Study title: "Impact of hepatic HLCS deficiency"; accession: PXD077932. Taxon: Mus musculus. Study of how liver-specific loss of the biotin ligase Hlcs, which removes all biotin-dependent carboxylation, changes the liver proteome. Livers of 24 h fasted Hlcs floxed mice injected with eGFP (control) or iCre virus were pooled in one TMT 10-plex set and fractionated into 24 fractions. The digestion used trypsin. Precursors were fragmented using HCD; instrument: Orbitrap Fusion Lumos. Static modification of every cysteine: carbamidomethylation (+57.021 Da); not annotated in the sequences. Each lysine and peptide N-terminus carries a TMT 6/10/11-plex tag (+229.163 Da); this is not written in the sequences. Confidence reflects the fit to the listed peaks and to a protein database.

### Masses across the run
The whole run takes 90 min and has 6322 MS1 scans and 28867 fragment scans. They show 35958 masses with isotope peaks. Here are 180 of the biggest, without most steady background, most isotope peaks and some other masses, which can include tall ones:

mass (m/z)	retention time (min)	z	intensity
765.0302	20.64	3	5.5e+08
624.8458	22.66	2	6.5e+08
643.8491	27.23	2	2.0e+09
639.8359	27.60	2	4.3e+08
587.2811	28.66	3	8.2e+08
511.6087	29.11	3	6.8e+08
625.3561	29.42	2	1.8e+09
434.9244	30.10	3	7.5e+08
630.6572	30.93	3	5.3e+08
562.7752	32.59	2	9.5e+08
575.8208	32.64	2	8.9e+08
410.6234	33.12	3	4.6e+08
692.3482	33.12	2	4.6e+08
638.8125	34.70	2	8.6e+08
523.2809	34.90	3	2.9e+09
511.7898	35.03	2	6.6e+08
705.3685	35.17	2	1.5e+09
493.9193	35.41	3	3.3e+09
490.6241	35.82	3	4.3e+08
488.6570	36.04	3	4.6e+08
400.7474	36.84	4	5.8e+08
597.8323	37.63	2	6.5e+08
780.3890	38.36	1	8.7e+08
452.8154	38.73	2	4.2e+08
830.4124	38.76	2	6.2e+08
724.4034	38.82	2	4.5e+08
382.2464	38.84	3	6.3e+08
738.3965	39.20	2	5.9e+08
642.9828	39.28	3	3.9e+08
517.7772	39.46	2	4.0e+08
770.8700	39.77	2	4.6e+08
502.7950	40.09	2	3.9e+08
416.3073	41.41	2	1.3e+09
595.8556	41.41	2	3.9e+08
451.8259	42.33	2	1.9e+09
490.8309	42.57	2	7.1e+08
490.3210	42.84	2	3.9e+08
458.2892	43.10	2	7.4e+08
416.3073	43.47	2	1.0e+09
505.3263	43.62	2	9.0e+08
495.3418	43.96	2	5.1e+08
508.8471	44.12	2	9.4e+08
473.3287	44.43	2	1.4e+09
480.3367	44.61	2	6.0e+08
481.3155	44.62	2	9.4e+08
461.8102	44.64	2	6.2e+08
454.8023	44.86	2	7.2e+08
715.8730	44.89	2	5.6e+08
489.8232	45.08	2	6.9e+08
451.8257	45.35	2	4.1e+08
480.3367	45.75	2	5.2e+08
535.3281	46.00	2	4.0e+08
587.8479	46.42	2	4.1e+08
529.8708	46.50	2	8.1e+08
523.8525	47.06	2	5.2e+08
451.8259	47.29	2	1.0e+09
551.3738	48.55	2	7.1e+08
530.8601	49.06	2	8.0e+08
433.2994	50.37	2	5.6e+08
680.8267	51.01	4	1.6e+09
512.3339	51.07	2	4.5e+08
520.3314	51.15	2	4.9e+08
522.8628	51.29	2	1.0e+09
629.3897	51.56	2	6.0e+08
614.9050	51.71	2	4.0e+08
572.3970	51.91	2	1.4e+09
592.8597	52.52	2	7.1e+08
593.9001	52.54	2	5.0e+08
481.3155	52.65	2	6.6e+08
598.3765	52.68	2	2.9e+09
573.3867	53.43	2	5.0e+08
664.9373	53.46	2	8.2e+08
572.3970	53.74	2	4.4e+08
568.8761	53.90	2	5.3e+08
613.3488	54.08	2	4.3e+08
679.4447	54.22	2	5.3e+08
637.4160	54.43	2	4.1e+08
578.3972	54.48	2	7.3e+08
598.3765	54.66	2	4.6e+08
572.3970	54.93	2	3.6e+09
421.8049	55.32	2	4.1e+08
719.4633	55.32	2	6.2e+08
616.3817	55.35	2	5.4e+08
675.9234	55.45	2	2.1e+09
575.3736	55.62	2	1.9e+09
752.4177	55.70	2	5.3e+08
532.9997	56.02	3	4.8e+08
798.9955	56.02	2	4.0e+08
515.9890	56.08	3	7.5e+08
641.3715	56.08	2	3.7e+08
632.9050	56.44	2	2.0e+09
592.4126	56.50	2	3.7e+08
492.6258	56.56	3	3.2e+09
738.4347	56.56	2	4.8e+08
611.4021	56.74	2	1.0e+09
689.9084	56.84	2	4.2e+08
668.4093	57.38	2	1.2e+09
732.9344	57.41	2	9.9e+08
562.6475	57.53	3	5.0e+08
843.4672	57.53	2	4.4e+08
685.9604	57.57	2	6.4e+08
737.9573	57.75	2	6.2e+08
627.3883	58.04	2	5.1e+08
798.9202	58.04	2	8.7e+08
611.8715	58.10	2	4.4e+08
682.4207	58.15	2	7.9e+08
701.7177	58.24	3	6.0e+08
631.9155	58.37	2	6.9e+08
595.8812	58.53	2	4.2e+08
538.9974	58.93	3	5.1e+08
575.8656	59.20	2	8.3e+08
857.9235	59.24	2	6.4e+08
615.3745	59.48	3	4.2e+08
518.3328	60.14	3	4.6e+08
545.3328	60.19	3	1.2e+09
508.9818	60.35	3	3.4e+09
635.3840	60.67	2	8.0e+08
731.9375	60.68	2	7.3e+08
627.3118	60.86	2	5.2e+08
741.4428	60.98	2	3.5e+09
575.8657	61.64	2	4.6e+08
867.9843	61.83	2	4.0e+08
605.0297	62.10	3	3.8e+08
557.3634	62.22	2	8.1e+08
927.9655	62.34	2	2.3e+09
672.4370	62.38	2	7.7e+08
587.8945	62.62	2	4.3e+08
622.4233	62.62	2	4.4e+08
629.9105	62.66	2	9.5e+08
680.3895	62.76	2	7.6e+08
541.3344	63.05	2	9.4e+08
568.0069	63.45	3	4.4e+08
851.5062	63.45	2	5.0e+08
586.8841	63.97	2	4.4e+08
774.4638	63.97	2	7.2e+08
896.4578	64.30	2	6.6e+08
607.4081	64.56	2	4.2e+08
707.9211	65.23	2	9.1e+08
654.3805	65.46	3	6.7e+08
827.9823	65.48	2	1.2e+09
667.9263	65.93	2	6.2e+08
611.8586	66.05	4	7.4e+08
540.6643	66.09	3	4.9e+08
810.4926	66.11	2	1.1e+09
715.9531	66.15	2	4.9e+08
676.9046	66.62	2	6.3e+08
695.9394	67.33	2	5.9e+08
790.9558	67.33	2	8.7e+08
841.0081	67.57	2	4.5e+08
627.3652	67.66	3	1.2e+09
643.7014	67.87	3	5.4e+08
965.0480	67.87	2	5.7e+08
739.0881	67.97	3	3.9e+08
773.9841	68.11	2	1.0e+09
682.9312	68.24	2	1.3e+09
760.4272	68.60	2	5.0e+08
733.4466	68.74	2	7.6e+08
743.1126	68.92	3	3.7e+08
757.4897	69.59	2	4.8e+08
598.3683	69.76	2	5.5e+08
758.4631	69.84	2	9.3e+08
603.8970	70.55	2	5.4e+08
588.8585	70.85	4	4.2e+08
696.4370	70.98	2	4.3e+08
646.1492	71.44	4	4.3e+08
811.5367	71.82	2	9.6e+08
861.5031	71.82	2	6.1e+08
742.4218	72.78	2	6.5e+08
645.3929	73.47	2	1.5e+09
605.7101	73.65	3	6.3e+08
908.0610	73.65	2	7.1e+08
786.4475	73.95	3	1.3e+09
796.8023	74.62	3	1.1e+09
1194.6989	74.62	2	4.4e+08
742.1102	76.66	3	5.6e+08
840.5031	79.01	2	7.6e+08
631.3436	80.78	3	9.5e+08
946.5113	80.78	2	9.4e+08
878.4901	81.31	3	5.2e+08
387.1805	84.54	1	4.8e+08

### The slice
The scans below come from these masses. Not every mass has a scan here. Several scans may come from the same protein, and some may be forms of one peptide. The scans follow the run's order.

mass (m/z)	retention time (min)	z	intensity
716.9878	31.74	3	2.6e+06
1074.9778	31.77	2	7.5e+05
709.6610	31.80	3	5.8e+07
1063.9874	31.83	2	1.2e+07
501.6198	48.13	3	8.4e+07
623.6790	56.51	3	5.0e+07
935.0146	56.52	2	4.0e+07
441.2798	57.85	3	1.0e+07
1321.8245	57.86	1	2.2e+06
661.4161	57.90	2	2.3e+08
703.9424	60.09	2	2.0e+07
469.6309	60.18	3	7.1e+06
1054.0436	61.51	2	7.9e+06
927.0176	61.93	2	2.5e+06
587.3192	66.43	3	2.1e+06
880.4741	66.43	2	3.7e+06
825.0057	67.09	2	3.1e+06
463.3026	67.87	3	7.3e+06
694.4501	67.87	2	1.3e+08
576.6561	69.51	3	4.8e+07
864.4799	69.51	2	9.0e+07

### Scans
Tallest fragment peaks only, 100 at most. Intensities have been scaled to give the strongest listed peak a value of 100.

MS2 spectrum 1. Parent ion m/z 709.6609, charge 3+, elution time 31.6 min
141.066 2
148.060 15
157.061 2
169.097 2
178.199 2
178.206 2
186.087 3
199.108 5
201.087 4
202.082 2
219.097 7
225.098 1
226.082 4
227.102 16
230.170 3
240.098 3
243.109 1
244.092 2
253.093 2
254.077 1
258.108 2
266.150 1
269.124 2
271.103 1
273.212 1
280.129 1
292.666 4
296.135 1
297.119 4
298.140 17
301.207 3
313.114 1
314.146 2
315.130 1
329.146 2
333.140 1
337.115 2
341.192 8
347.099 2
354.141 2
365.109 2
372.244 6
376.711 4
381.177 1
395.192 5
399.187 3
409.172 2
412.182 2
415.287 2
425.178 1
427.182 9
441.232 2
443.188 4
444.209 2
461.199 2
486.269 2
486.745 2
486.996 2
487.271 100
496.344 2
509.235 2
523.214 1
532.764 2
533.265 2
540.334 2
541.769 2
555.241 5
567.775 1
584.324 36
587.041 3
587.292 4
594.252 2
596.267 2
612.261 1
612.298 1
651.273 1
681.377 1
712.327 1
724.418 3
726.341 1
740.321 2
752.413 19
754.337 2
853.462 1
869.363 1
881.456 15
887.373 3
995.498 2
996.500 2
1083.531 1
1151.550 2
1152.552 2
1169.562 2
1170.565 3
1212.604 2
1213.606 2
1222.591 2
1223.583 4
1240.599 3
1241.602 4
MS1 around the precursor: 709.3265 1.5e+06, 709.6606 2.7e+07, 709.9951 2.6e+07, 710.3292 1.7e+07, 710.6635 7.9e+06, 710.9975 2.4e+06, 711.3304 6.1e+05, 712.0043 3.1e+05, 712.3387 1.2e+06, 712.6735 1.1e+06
Labelled peaks:
y1	148.060
PA internal	169.097
QG internal	186.087
PE-CO internal	199.108
y2-H2O	201.087
NS internal	202.082
y2	219.097
EN-H2O internal	226.082
PE internal	227.102
cleaved tag	230.170
QGG internal	243.109
EN internal	244.092
y3-H2O	258.108
PPA internal	266.150
a1	273.212
PAE-H2O internal	280.129
PAE internal	298.140
b1	301.207
QGGA internal	314.146
y4-H2O	315.130
AEQ internal	329.146
y4	333.140
b2	372.244
ADPP internal	381.177
PPAE internal	395.192
PAEN internal	412.182
PEAE internal	427.182
y5-H2O	443.188
y5	461.199
b3	487.271
PPAEN internal	509.235
PEAEQ internal	555.241
b4	584.324
PPAENS internal	596.267
PEAEQG internal	612.261
b5	681.377
a6	724.418
b6	752.413
a7	853.462
y9-H2O	869.363
b7	881.456
y9	887.373
b8	995.498
b8 iso1	996.500
b10-H2O	1151.550
b10-H2O iso1	1152.552
b10	1169.562
b10 iso1	1170.565
a11	1212.604
a11 iso1	1213.606
b11-H2O	1222.591
b11-NH3	1223.583
b11	1240.599
b11 iso1	1241.602
Putative peptide: AADPPAENSSAPEAEQGGAE
Chance of being right: 99%
Protein: Y-box-binding protein 1 (Ybx1, P62960)

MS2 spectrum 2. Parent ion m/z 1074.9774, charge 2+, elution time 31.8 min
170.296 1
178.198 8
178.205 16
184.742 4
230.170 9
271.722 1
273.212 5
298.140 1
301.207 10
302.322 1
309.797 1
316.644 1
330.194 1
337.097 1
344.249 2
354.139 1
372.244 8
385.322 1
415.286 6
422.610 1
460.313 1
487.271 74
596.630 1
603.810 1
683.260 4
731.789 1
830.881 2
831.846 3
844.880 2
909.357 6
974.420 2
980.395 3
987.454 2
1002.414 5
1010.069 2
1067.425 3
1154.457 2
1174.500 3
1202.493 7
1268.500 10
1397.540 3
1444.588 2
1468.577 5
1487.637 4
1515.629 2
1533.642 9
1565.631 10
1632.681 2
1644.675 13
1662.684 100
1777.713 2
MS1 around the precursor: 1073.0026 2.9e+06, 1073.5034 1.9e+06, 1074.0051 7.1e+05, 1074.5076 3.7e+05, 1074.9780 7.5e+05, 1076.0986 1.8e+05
Relative to scan 1, this peptide measures about 21.98 Da heavier. Recurring here: scan 1's b1, b2 and b3. Shifted by that mass: that scan's y9 to 909.357.
Labelled peaks:
cleaved tag	230.170
a1	273.212
PAE internal	298.140
b1	301.207
a2	344.249
b2	372.244
b3	487.271
y7	683.260
y9	909.357
y10	980.395
y11	1067.425
y12	1154.457
y13	1268.500
y14	1397.540
y15	1468.577
y16	1565.631
y17-H2O	1644.675
y17	1662.684
y18	1777.713
Putative peptide: AADPPAENSSAPEAEQGGAE plus a sodium ion in place of a proton (+21.982 Da), site not determined
Chance of being right: 90%
Protein: Y-box-binding protein 1 (Ybx1, P62960)

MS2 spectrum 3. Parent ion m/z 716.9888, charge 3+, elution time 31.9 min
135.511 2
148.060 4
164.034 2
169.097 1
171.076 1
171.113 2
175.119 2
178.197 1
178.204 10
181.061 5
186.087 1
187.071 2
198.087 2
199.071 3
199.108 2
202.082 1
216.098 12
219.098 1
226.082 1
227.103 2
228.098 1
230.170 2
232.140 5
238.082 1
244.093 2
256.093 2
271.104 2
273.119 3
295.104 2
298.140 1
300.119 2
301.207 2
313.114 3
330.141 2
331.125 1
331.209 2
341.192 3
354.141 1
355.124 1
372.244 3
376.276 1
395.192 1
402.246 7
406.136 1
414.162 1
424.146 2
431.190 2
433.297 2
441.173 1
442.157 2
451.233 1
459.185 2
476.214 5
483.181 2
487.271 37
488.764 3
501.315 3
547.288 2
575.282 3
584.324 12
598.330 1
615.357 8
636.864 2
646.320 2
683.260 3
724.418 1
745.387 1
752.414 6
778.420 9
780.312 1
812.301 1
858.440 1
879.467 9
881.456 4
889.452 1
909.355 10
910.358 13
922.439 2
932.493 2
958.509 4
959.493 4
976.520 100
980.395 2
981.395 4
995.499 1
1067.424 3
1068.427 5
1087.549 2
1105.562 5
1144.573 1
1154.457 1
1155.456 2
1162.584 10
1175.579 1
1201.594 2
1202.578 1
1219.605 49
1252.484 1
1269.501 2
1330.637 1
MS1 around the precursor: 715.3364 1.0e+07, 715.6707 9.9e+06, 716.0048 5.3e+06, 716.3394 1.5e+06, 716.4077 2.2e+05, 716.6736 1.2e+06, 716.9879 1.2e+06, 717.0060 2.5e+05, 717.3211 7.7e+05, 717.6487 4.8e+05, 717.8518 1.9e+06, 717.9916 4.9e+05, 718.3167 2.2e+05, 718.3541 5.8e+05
Same neutral mass and time as scan 2, whose b2, b3, y7, y9, y10, y11 and y12 are here too. So this is probably the same peptide, although on its own this scan gives no match.
Labelled peaks: no ion series assigned
Putative peptide: unassigned

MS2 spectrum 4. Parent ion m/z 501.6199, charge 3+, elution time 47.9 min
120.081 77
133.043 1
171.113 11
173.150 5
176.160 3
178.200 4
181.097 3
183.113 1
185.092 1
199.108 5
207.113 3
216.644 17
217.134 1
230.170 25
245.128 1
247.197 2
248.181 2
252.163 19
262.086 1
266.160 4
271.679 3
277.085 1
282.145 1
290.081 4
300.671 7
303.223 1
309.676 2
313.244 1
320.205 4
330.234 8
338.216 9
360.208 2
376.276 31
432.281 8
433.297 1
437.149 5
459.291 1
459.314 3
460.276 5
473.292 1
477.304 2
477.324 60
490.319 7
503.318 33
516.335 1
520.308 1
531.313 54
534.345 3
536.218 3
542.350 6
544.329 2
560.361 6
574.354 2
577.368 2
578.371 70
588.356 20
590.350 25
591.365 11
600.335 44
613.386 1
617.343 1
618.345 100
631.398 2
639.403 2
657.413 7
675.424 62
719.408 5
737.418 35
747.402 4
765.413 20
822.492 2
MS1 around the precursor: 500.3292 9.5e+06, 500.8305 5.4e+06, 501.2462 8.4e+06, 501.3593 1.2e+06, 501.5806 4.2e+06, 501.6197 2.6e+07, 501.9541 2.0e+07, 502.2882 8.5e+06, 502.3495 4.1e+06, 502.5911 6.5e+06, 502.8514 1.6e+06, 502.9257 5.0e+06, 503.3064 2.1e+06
Labelled peaks: no ion series assigned
Putative peptide: no confident match

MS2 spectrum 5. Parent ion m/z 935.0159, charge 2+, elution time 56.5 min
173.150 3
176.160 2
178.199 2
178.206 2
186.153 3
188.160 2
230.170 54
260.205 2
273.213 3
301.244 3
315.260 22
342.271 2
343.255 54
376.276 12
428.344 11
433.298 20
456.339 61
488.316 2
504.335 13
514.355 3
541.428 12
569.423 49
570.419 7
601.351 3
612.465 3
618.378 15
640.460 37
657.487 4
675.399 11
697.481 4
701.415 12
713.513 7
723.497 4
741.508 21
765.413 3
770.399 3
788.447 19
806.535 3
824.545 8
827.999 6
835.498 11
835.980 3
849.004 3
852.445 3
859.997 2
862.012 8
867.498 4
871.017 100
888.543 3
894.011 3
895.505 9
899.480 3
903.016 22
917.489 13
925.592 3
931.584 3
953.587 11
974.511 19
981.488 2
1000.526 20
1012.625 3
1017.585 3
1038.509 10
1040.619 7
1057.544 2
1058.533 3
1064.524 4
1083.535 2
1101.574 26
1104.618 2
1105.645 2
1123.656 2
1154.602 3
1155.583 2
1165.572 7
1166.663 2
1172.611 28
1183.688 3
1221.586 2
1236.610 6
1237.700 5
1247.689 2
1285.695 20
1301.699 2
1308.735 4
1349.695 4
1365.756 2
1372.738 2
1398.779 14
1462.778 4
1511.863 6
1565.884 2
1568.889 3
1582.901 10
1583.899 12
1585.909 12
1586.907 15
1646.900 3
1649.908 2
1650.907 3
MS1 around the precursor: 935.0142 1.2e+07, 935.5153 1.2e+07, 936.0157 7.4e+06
Labelled peaks:
cleaved tag	230.170
a1	315.260
b1	343.255
y1	376.276
a2	428.344
y2	433.298
b2	456.339
y3	504.335
a3	541.428
b3	569.423
y4-NH3	601.351
a4	612.465
y4	618.378
b4	640.460
y5-CH4SO	701.415
a5	713.513
b5-H2O	723.497
b5	741.508
y5	765.413
y6-CH4SO	788.447
b6-CH4SO	824.545
y6	852.445
b6	888.543
prec-CH4SO 2+	903.016
y7-CH4SO	917.489
b7-CH4SO	953.587
y7	981.488
b7	1017.585
b8-CH4SO	1040.619
y8-CH4SO	1064.524
b8	1104.618
y9-CH4SO	1165.572
y10-CH4SO	1236.610
b10-CH4SO	1301.699
y11-CH4SO	1349.695
b11-CH4SO	1372.738
y12-CH4SO	1462.778
Putative peptide: LLLATM[Oxidation]ESM[Oxidation]NAGK
Chance of being right: 99%
Protein: Aldehyde dehydrogenase, cytosolic 1 (Aldh1a7, O35945)

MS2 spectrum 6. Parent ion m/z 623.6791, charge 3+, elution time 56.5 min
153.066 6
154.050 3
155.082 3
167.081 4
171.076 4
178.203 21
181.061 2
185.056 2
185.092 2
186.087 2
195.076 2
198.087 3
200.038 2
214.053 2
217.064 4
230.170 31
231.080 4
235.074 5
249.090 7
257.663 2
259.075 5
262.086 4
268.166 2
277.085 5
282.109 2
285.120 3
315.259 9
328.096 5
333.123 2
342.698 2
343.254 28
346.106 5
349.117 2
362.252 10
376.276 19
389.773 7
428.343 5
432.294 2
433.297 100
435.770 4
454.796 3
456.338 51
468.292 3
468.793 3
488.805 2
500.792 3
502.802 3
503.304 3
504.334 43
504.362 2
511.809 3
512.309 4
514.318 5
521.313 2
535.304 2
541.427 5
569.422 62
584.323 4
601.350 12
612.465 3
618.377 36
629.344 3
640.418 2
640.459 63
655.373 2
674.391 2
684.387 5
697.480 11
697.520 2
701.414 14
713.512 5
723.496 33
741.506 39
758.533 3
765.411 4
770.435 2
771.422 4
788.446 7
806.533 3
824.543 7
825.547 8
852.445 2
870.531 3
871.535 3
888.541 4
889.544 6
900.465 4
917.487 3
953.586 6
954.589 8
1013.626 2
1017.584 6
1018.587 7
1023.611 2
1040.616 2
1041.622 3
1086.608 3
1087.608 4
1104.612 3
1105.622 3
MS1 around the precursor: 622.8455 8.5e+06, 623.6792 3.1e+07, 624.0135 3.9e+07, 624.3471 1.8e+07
The same neutral mass as scan 5, at another charge and at about the same time. Shared peaks include that scan's b7, b8, y1, y2, y3, y4, y5 and y6.
Labelled peaks:
NA internal	186.087
SM[Oxidation]-H2O internal	217.064
cleaved tag	230.170
TM[Oxidation]-H2O internal	231.080
SM[Oxidation] internal	235.074
TM[Oxidation] internal	249.090
M[Oxidation]E-H2O internal	259.075
M[Oxidation]N internal	262.086
M[Oxidation]E internal	277.085
a1	315.259
M[Oxidation]NA internal	333.123
b1	343.254
SM[Oxidation]N internal	349.117
y1	376.276
a2	428.343
y2	433.297
b2	456.338
y3	504.334
a3	541.427
b3	569.422
y4-NH3	601.350
a4	612.465
y4	618.377
b4	640.459
y5-CH4SO	701.414
a5	713.512
b5-H2O	723.496
b5	741.506
y5	765.411
y6-CH4SO	788.446
b6-CH4SO	824.543
b6-CH4SO iso1	825.547
y6	852.445
b6-H2O	870.531
b6-H2O iso1	871.535
b6	888.541
y7-CH4SO	917.487
b7-CH4SO	953.586
b7	1017.584
b7 iso1	1018.587
b8-CH4SO	1040.616
b8-H2O	1086.608
b8	1104.612
b8 iso1	1105.622
Putative peptide: LLLATM[Oxidation]ESM[Oxidation]NAGK
Chance of being right: 99%
Protein: Aldehyde dehydrogenase, cytosolic 1 (Aldh1a7, O35945)

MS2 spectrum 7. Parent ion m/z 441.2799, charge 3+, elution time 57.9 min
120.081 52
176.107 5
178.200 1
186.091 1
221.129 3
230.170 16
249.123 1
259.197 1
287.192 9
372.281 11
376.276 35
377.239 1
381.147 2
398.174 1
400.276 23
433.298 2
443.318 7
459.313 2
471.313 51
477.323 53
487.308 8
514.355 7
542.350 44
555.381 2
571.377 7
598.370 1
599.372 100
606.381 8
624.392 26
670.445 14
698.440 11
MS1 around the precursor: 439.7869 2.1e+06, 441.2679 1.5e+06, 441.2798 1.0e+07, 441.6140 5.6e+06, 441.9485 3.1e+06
Labelled peaks:
immonium F	120.081
FT-CO internal	221.129
cleaved tag	230.170
FT internal	249.123
a1	259.197
b1	287.192
a2	372.281
y1	376.276
b2	400.276
a3	443.318
y2-H2O	459.313
b3	471.313
y2	477.323
a4	514.355
b4	542.350
a5	571.377
b5	599.372
y3-H2O	606.381
y3	624.392
a6	670.445
b6	698.440
Putative peptide: GLAAGVFTK
Chance of being right: 99%
Protein: Aldehyde dehydrogenase, cytosolic 1 (Aldh1a7, O35945)

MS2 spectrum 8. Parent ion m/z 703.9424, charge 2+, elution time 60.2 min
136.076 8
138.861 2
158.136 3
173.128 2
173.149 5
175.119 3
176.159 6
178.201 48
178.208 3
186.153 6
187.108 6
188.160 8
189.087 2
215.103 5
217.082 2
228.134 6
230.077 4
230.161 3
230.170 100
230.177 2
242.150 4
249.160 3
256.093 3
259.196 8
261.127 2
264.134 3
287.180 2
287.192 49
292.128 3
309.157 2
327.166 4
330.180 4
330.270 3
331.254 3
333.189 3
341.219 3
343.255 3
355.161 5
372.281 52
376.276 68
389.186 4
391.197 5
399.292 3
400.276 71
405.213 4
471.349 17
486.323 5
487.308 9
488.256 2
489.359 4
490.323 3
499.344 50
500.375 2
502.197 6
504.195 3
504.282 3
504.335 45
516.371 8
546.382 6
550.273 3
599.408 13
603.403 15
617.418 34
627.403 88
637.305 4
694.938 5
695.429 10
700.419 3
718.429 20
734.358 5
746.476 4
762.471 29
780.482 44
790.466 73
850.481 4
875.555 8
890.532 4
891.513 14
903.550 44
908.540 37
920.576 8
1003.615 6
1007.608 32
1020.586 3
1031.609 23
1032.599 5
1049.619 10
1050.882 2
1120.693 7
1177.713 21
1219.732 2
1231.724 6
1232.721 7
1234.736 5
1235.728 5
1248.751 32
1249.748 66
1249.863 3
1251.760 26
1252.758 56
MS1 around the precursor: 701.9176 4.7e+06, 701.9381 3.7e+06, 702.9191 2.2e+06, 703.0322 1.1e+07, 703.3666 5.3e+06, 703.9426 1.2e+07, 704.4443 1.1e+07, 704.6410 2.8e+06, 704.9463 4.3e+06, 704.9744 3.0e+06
Labelled peaks:
immonium Y	136.076
VQ internal	228.134
cleaved tag	230.170
LQ internal	242.150
a1	259.196
QY-CO internal	264.134
b1	287.192
QY internal	292.128
IVQ internal	341.219
a2	372.281
y1	376.276
VQY internal	391.197
b2	400.276
QYL internal	405.213
a3	471.349
y2-H2O	486.323
y2-NH3	487.308
b3	499.344
IVQY internal	504.282
y2	504.335
y3-H2O	599.408
y3	617.418
b4	627.403
prec-H2O 2+	694.938
prec-NH3 2+	695.429
y4-H2O	762.471
y4	780.482
b5	790.466
a6	875.555
y5-NH3	891.513
b6	903.550
y5	908.540
a7	1003.615
y6	1007.608
b7	1031.609
y7	1120.693
Putative peptide: GIVQYLQK
Chance of being right: 99%
Protein: Endoplasmic reticulum aminopeptidase 1 (Erap1, Q9EQH2)

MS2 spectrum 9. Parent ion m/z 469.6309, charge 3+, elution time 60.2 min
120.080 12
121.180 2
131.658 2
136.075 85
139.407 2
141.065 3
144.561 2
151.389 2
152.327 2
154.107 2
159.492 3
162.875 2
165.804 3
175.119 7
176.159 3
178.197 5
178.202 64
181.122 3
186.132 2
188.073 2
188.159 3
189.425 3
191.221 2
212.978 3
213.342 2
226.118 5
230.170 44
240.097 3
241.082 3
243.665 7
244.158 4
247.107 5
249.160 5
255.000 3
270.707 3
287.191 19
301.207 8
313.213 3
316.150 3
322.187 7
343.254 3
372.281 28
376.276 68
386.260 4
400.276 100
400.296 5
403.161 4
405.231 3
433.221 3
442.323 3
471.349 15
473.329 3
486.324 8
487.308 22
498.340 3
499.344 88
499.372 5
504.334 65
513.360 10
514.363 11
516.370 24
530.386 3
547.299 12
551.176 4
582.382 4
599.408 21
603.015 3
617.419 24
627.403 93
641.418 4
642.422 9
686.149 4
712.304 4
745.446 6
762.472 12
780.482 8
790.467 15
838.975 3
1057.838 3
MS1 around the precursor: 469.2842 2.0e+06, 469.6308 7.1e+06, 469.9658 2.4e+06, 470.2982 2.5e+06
Same neutral mass as scan 8, at another charge and at about the same time. Recurring here: that scan's b2, b3, b4, b5, y1, y2, y3 and y4.
Labelled peaks:
immonium Y	136.075
cleaved tag	230.170
y2-NH3 2+	244.158
b1	287.191
a2	372.281
y1	376.276
b2	400.276
a3	471.349
y2-H2O	486.324
y2-NH3	487.308
b3	499.344
y2	504.334
y3-H2O	599.408
y3	617.419
b4	627.403
y4-H2O	762.472
y4	780.482
b5	790.467
Putative peptide: GIVQYLQK
Chance of being right: 99%
Protein: Endoplasmic reticulum aminopeptidase 1 (Erap1, Q9EQH2)

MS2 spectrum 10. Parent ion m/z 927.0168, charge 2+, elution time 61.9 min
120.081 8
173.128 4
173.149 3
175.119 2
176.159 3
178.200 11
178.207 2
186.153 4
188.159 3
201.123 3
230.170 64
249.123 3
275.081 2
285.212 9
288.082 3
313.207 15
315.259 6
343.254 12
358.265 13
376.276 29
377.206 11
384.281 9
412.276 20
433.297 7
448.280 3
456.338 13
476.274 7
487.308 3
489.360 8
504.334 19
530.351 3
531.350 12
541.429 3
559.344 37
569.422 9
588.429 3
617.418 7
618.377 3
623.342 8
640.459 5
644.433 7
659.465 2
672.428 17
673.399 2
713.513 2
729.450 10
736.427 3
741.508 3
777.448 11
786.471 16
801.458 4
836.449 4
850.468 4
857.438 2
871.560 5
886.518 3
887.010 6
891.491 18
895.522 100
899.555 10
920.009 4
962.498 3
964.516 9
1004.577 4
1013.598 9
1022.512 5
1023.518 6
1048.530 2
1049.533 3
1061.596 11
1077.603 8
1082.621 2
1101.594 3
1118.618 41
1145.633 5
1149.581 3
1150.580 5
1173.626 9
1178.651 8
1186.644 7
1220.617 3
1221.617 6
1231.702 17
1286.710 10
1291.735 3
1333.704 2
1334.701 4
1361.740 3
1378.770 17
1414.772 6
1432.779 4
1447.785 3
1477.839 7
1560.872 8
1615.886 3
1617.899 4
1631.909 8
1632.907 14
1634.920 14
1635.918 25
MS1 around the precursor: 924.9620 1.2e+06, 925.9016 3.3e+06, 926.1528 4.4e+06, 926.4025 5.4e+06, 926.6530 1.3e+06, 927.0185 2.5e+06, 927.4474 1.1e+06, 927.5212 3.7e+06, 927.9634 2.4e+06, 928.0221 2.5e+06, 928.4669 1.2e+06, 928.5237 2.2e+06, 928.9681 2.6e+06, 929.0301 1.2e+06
Relative to scan 6, the neutral mass is about 16.00 Da lighter. Recurring here: that scan's b2, b3, b4, b5, y1, y2, y3 and y4. Shifted by that mass: scan 6's y6 to 836.449.
Labelled peaks:
cleaved tag	230.170
a1	315.259
b1	343.254
y1-H2O	358.265
y1	376.276
y2	433.297
b2	456.338
y3-NH3	487.308
y3	504.334
a3	541.429
b3	569.422
y4	618.377
b4	640.459
a5	713.513
b5	741.508
y6	836.449
y8-CH4SO	1048.530
y9-CH4SO	1149.581
y10-CH4SO	1220.617
y11-CH4SO	1333.704
Putative peptide: LLLATM[Oxidation]ESMNAGK
Chance of being right: 90%
Protein: Aldehyde dehydrogenase, cytosolic 1 (Aldh1a7, O35945)

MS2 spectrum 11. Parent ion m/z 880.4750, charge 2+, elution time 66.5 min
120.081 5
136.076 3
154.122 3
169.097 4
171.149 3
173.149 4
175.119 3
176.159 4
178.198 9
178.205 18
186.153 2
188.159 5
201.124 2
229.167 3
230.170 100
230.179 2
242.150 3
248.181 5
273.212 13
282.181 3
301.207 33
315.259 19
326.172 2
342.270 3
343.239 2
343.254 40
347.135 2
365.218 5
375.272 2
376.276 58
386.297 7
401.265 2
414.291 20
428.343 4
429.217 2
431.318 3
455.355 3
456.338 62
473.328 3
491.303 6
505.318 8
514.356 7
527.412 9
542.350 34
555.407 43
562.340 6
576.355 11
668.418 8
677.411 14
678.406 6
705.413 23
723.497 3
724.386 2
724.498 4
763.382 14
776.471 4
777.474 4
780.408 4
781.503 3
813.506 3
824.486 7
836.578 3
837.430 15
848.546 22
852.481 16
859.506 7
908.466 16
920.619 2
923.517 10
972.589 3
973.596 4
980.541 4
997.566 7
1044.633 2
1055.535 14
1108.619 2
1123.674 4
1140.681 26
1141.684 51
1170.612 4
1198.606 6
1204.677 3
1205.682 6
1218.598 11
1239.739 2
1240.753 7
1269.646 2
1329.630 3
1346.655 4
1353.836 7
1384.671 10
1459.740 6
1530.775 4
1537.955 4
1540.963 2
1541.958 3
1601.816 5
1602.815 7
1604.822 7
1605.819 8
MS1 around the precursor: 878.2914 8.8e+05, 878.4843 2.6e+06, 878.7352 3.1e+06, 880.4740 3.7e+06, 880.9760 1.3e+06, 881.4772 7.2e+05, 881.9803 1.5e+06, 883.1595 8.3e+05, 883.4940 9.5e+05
Labelled peaks:
immonium F	120.081
immonium Y	136.076
cleaved tag	230.170
a1	273.212
b1	301.207
AGW[Dioxidation] internal	347.135
y1	376.276
a2	386.297
b2	414.291
y2	491.303
a3	514.356
b3	542.350
y3	562.340
b4	705.413
y4-NH3	763.382
y4	780.408
a5	824.486
y5	837.430
b5	852.481
y6	908.466
b6	923.517
b7	980.541
y7	1055.535
a8	1170.612
b8	1198.606
y8	1218.598
b9	1269.646
y9-NH3	1329.630
y9	1346.655
b10	1384.671
y10	1459.740
Putative peptide: ALQYFAGW[Dioxidation]ADK
Chance of being right: 90%
Protein: Aldehyde dehydrogenase, cytosolic 1 (Aldh1a7, O35945)

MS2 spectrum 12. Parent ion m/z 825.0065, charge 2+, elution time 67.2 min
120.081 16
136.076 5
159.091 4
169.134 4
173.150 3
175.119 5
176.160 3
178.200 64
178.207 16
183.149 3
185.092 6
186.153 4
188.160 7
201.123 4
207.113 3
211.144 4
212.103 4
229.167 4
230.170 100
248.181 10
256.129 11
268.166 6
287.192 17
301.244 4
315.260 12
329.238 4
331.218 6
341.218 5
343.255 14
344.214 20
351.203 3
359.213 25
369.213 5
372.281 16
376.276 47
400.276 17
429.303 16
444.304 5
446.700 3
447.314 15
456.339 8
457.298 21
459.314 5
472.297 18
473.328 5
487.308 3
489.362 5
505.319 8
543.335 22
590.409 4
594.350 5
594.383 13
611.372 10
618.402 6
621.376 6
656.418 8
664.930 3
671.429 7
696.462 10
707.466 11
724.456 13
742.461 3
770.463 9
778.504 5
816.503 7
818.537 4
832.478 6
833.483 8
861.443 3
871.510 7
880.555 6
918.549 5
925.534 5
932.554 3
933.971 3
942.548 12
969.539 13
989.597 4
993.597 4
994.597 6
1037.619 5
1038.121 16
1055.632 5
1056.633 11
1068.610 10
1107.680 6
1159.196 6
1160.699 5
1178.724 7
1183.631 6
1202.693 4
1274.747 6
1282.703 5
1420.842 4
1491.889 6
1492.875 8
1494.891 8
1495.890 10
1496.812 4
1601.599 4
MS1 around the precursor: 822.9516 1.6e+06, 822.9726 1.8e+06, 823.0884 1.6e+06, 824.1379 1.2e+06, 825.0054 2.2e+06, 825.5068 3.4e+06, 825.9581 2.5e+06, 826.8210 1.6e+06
Labelled peaks:
immonium F	120.081
cleaved tag	230.170
a1	331.218
b1	359.213
y1	376.276
y2-H2O	429.303
a2	444.304
y2	447.314
b2	472.297
b3	543.335
y3	594.383
b4	656.418
y4	707.466
b5	770.463
y5	778.504
b6	871.510
b7	942.548
y7	993.597
b8-H2O	1037.619
b8	1055.632
y9-NH3	1160.699
b9	1202.693
Putative peptide: ELALNTALFAK
Chance of being right: 99%
Protein: Sorting nexin-1 (Snx1, Q9WV80)

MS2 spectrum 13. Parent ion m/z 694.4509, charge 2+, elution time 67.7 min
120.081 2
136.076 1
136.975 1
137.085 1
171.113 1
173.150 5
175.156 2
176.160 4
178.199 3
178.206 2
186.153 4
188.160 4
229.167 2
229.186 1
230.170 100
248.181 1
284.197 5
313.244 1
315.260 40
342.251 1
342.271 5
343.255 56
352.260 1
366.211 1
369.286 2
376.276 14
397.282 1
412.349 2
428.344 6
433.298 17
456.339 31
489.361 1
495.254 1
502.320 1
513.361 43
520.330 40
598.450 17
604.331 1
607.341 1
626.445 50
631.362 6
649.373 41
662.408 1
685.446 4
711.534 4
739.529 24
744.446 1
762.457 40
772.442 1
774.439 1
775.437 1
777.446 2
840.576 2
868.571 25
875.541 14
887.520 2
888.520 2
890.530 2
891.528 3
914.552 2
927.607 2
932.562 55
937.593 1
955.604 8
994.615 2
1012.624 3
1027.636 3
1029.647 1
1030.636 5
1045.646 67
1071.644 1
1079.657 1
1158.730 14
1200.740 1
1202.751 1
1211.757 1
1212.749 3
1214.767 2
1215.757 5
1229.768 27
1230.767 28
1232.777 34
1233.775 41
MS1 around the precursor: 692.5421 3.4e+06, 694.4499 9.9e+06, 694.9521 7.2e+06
Labelled peaks:
LG internal	171.113
cleaved tag	230.170
LGL internal	284.197
a1	315.260
b1	343.255
y1	376.276
LGLI internal	397.282
a2	428.344
y2	433.298
b2	456.339
y3-H2O	502.320
b3	513.361
y3	520.330
a4	598.450
b4	626.445
y4-H2O	631.362
y4	649.373
prec-H2O 2+	685.446
a5	711.534
b5	739.529
y5-H2O	744.446
y5	762.457
a6	840.576
b6	868.571
y6	875.541
y7-H2O	914.552
a7	927.607
y7	932.562
b7-H2O	937.593
b7	955.604
b8-H2O	994.615
b8	1012.624
y8-H2O	1027.636
y8	1045.646
Putative peptide: ILGLIESGK
Chance of being right: 99%
Protein: Aldehyde dehydrogenase, cytosolic 1 (Aldh1a7, O35945)

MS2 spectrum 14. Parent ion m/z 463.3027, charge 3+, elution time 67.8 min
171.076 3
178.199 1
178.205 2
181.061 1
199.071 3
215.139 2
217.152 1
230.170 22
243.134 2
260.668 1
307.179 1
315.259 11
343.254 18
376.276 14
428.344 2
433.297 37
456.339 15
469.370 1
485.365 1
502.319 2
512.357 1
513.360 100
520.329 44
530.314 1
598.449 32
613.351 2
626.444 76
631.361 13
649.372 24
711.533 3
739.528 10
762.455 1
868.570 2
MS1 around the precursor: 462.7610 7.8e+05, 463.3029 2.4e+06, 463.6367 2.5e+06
Same neutral mass as scan 13, at another charge and at about the same time. The peaks in common include that scan's b4, b5, b6, y1, y2, y3, y4 and y5.
Labelled peaks:
IE-CO internal	215.139
y2 2+	217.152
cleaved tag	230.170
IE internal	243.134
y3 2+	260.668
a1	315.259
b1	343.254
y1	376.276
a2	428.344
y2	433.297
b2	456.339
a3	485.365
y3-H2O	502.319
b3	513.360
y3	520.329
a4	598.449
b4	626.444
y4-H2O	631.361
y4	649.372
a5	711.533
b5	739.528
y5	762.455
b6	868.570
Putative peptide: ILGLIESGK
Chance of being right: 99%
Protein: Aldehyde dehydrogenase, cytosolic 1 (Aldh1a7, O35945)

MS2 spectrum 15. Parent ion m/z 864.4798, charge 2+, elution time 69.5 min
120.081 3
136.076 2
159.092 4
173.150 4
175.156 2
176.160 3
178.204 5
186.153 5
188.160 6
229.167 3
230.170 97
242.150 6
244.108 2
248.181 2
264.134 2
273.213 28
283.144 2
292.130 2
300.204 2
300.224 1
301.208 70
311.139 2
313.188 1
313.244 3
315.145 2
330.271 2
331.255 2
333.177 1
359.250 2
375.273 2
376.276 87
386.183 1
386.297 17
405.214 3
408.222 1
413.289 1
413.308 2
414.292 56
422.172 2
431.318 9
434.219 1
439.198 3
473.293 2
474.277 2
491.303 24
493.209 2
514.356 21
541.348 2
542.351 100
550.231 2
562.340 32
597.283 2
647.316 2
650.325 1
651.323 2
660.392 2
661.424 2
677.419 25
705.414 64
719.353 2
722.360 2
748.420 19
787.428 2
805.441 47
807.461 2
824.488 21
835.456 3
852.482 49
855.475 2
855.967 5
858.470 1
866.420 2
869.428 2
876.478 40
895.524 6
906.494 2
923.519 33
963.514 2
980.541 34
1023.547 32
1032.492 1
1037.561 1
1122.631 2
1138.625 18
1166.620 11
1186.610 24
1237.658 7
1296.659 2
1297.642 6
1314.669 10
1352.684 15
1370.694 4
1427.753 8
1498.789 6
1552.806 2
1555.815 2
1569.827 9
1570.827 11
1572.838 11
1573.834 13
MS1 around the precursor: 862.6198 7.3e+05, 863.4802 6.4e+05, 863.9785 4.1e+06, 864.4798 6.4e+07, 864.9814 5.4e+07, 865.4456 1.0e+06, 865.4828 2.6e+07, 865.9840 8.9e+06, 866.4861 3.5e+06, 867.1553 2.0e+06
Relative to scan 11, this peptide measures about 31.99 Da lighter. Recurring here: that scan's b3, b4, b5, b6, b7, y1, y2 and y3. Shifted by that mass: that scan's b8 to 1166.620, b9 to 1237.658, b10 to 1352.684, y4 to 748.420, y5 to 805.441.
Labelled peaks:
immonium F	120.081
immonium Y	136.076
immonium W	159.092
cleaved tag	230.170
LQ internal	242.150
GW internal	244.108
QY-CO internal	264.134
a1	273.213
YF-CO internal	283.144
QY internal	292.130
b1	301.208
YF internal	311.139
AGW internal	315.145
y1-NH3	359.250
y1	376.276
AGWA internal	386.183
a2	386.297
LQY internal	405.214
b2	414.292
QYF internal	439.198
y2-H2O	473.293
y2-NH3	474.277
y2	491.303
a3	514.356
b3	542.351
y3	562.340
a4	677.419
b4	705.414
y4	748.420
y5-H2O	787.428
y5	805.441
a5	824.488
b5-NH3	835.456
b5	852.482
prec-H2O 2+	855.475
prec-NH3 2+	855.967
y6-H2O	858.470
y6	876.478
a6	895.524
b6-NH3	906.494
b6	923.519
b7-NH3	963.514
b7	980.541
y7	1023.547
a8	1138.625
b8	1166.620
y8	1186.610
b9	1237.658
y9-H2O	1296.659
y9-NH3	1297.642
y9	1314.669
b10	1352.684
y10	1427.753
Putative peptide: ALQYFAGWADK
Chance of being right: 99%
Protein: Aldehyde dehydrogenase, cytosolic 1 (Aldh1a7, O35945)

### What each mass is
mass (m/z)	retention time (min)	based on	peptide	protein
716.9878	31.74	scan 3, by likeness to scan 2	AADPPAENSSAPEAEQGGAE + a sodium ion in place of a proton (+21.982 Da) (site open)	Ybx1
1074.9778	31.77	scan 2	AADPPAENSSAPEAEQGGAE with a sodium ion in place of a proton (+21.982 Da); the site is not settled	Ybx1
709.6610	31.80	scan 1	AADPPAENSSAPEAEQGGAE	Ybx1
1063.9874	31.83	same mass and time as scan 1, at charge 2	AADPPAENSSAPEAEQGGAE	Ybx1
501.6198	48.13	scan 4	unassigned	-
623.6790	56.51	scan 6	LLLATM[Oxidation]ESM[Oxidation]NAGK	Aldh1a7
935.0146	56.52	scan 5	LLLATM[Oxidation]ESM[Oxidation]NAGK	Aldh1a7
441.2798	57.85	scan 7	GLAAGVFTK	Aldh1a7
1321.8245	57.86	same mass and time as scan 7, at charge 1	GLAAGVFTK	Aldh1a7
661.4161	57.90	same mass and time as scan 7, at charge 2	GLAAGVFTK	Aldh1a7
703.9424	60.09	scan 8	GIVQYLQK	Erap1
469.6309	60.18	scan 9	GIVQYLQK	Erap1
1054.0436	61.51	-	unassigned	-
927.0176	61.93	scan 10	LLLATM[Oxidation]ESMNAGK	Aldh1a7
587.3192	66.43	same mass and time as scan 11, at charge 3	ALQYFAGW[Dioxidation]ADK	Aldh1a7
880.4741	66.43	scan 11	ALQYFAGW[Dioxidation]ADK	Aldh1a7
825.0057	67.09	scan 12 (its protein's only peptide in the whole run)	ELALNTALFAK	Snx1 (rests on one peptide)
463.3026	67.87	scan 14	ILGLIESGK	Aldh1a7
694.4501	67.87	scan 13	ILGLIESGK	Aldh1a7
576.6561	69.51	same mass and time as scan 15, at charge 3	ALQYFAGWADK	Aldh1a7
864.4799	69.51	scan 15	ALQYFAGWADK	Aldh1a7

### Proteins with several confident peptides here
- Scans 5, 6, 7, 10, 11, 13, 14 and 15: 4 peptides of Aldehyde dehydrogenase, cytosolic 1 (Aldh1a7, O35945). These scans cover residues 101-113, 129-139, 354-362 and 427-435 of its 501 residues.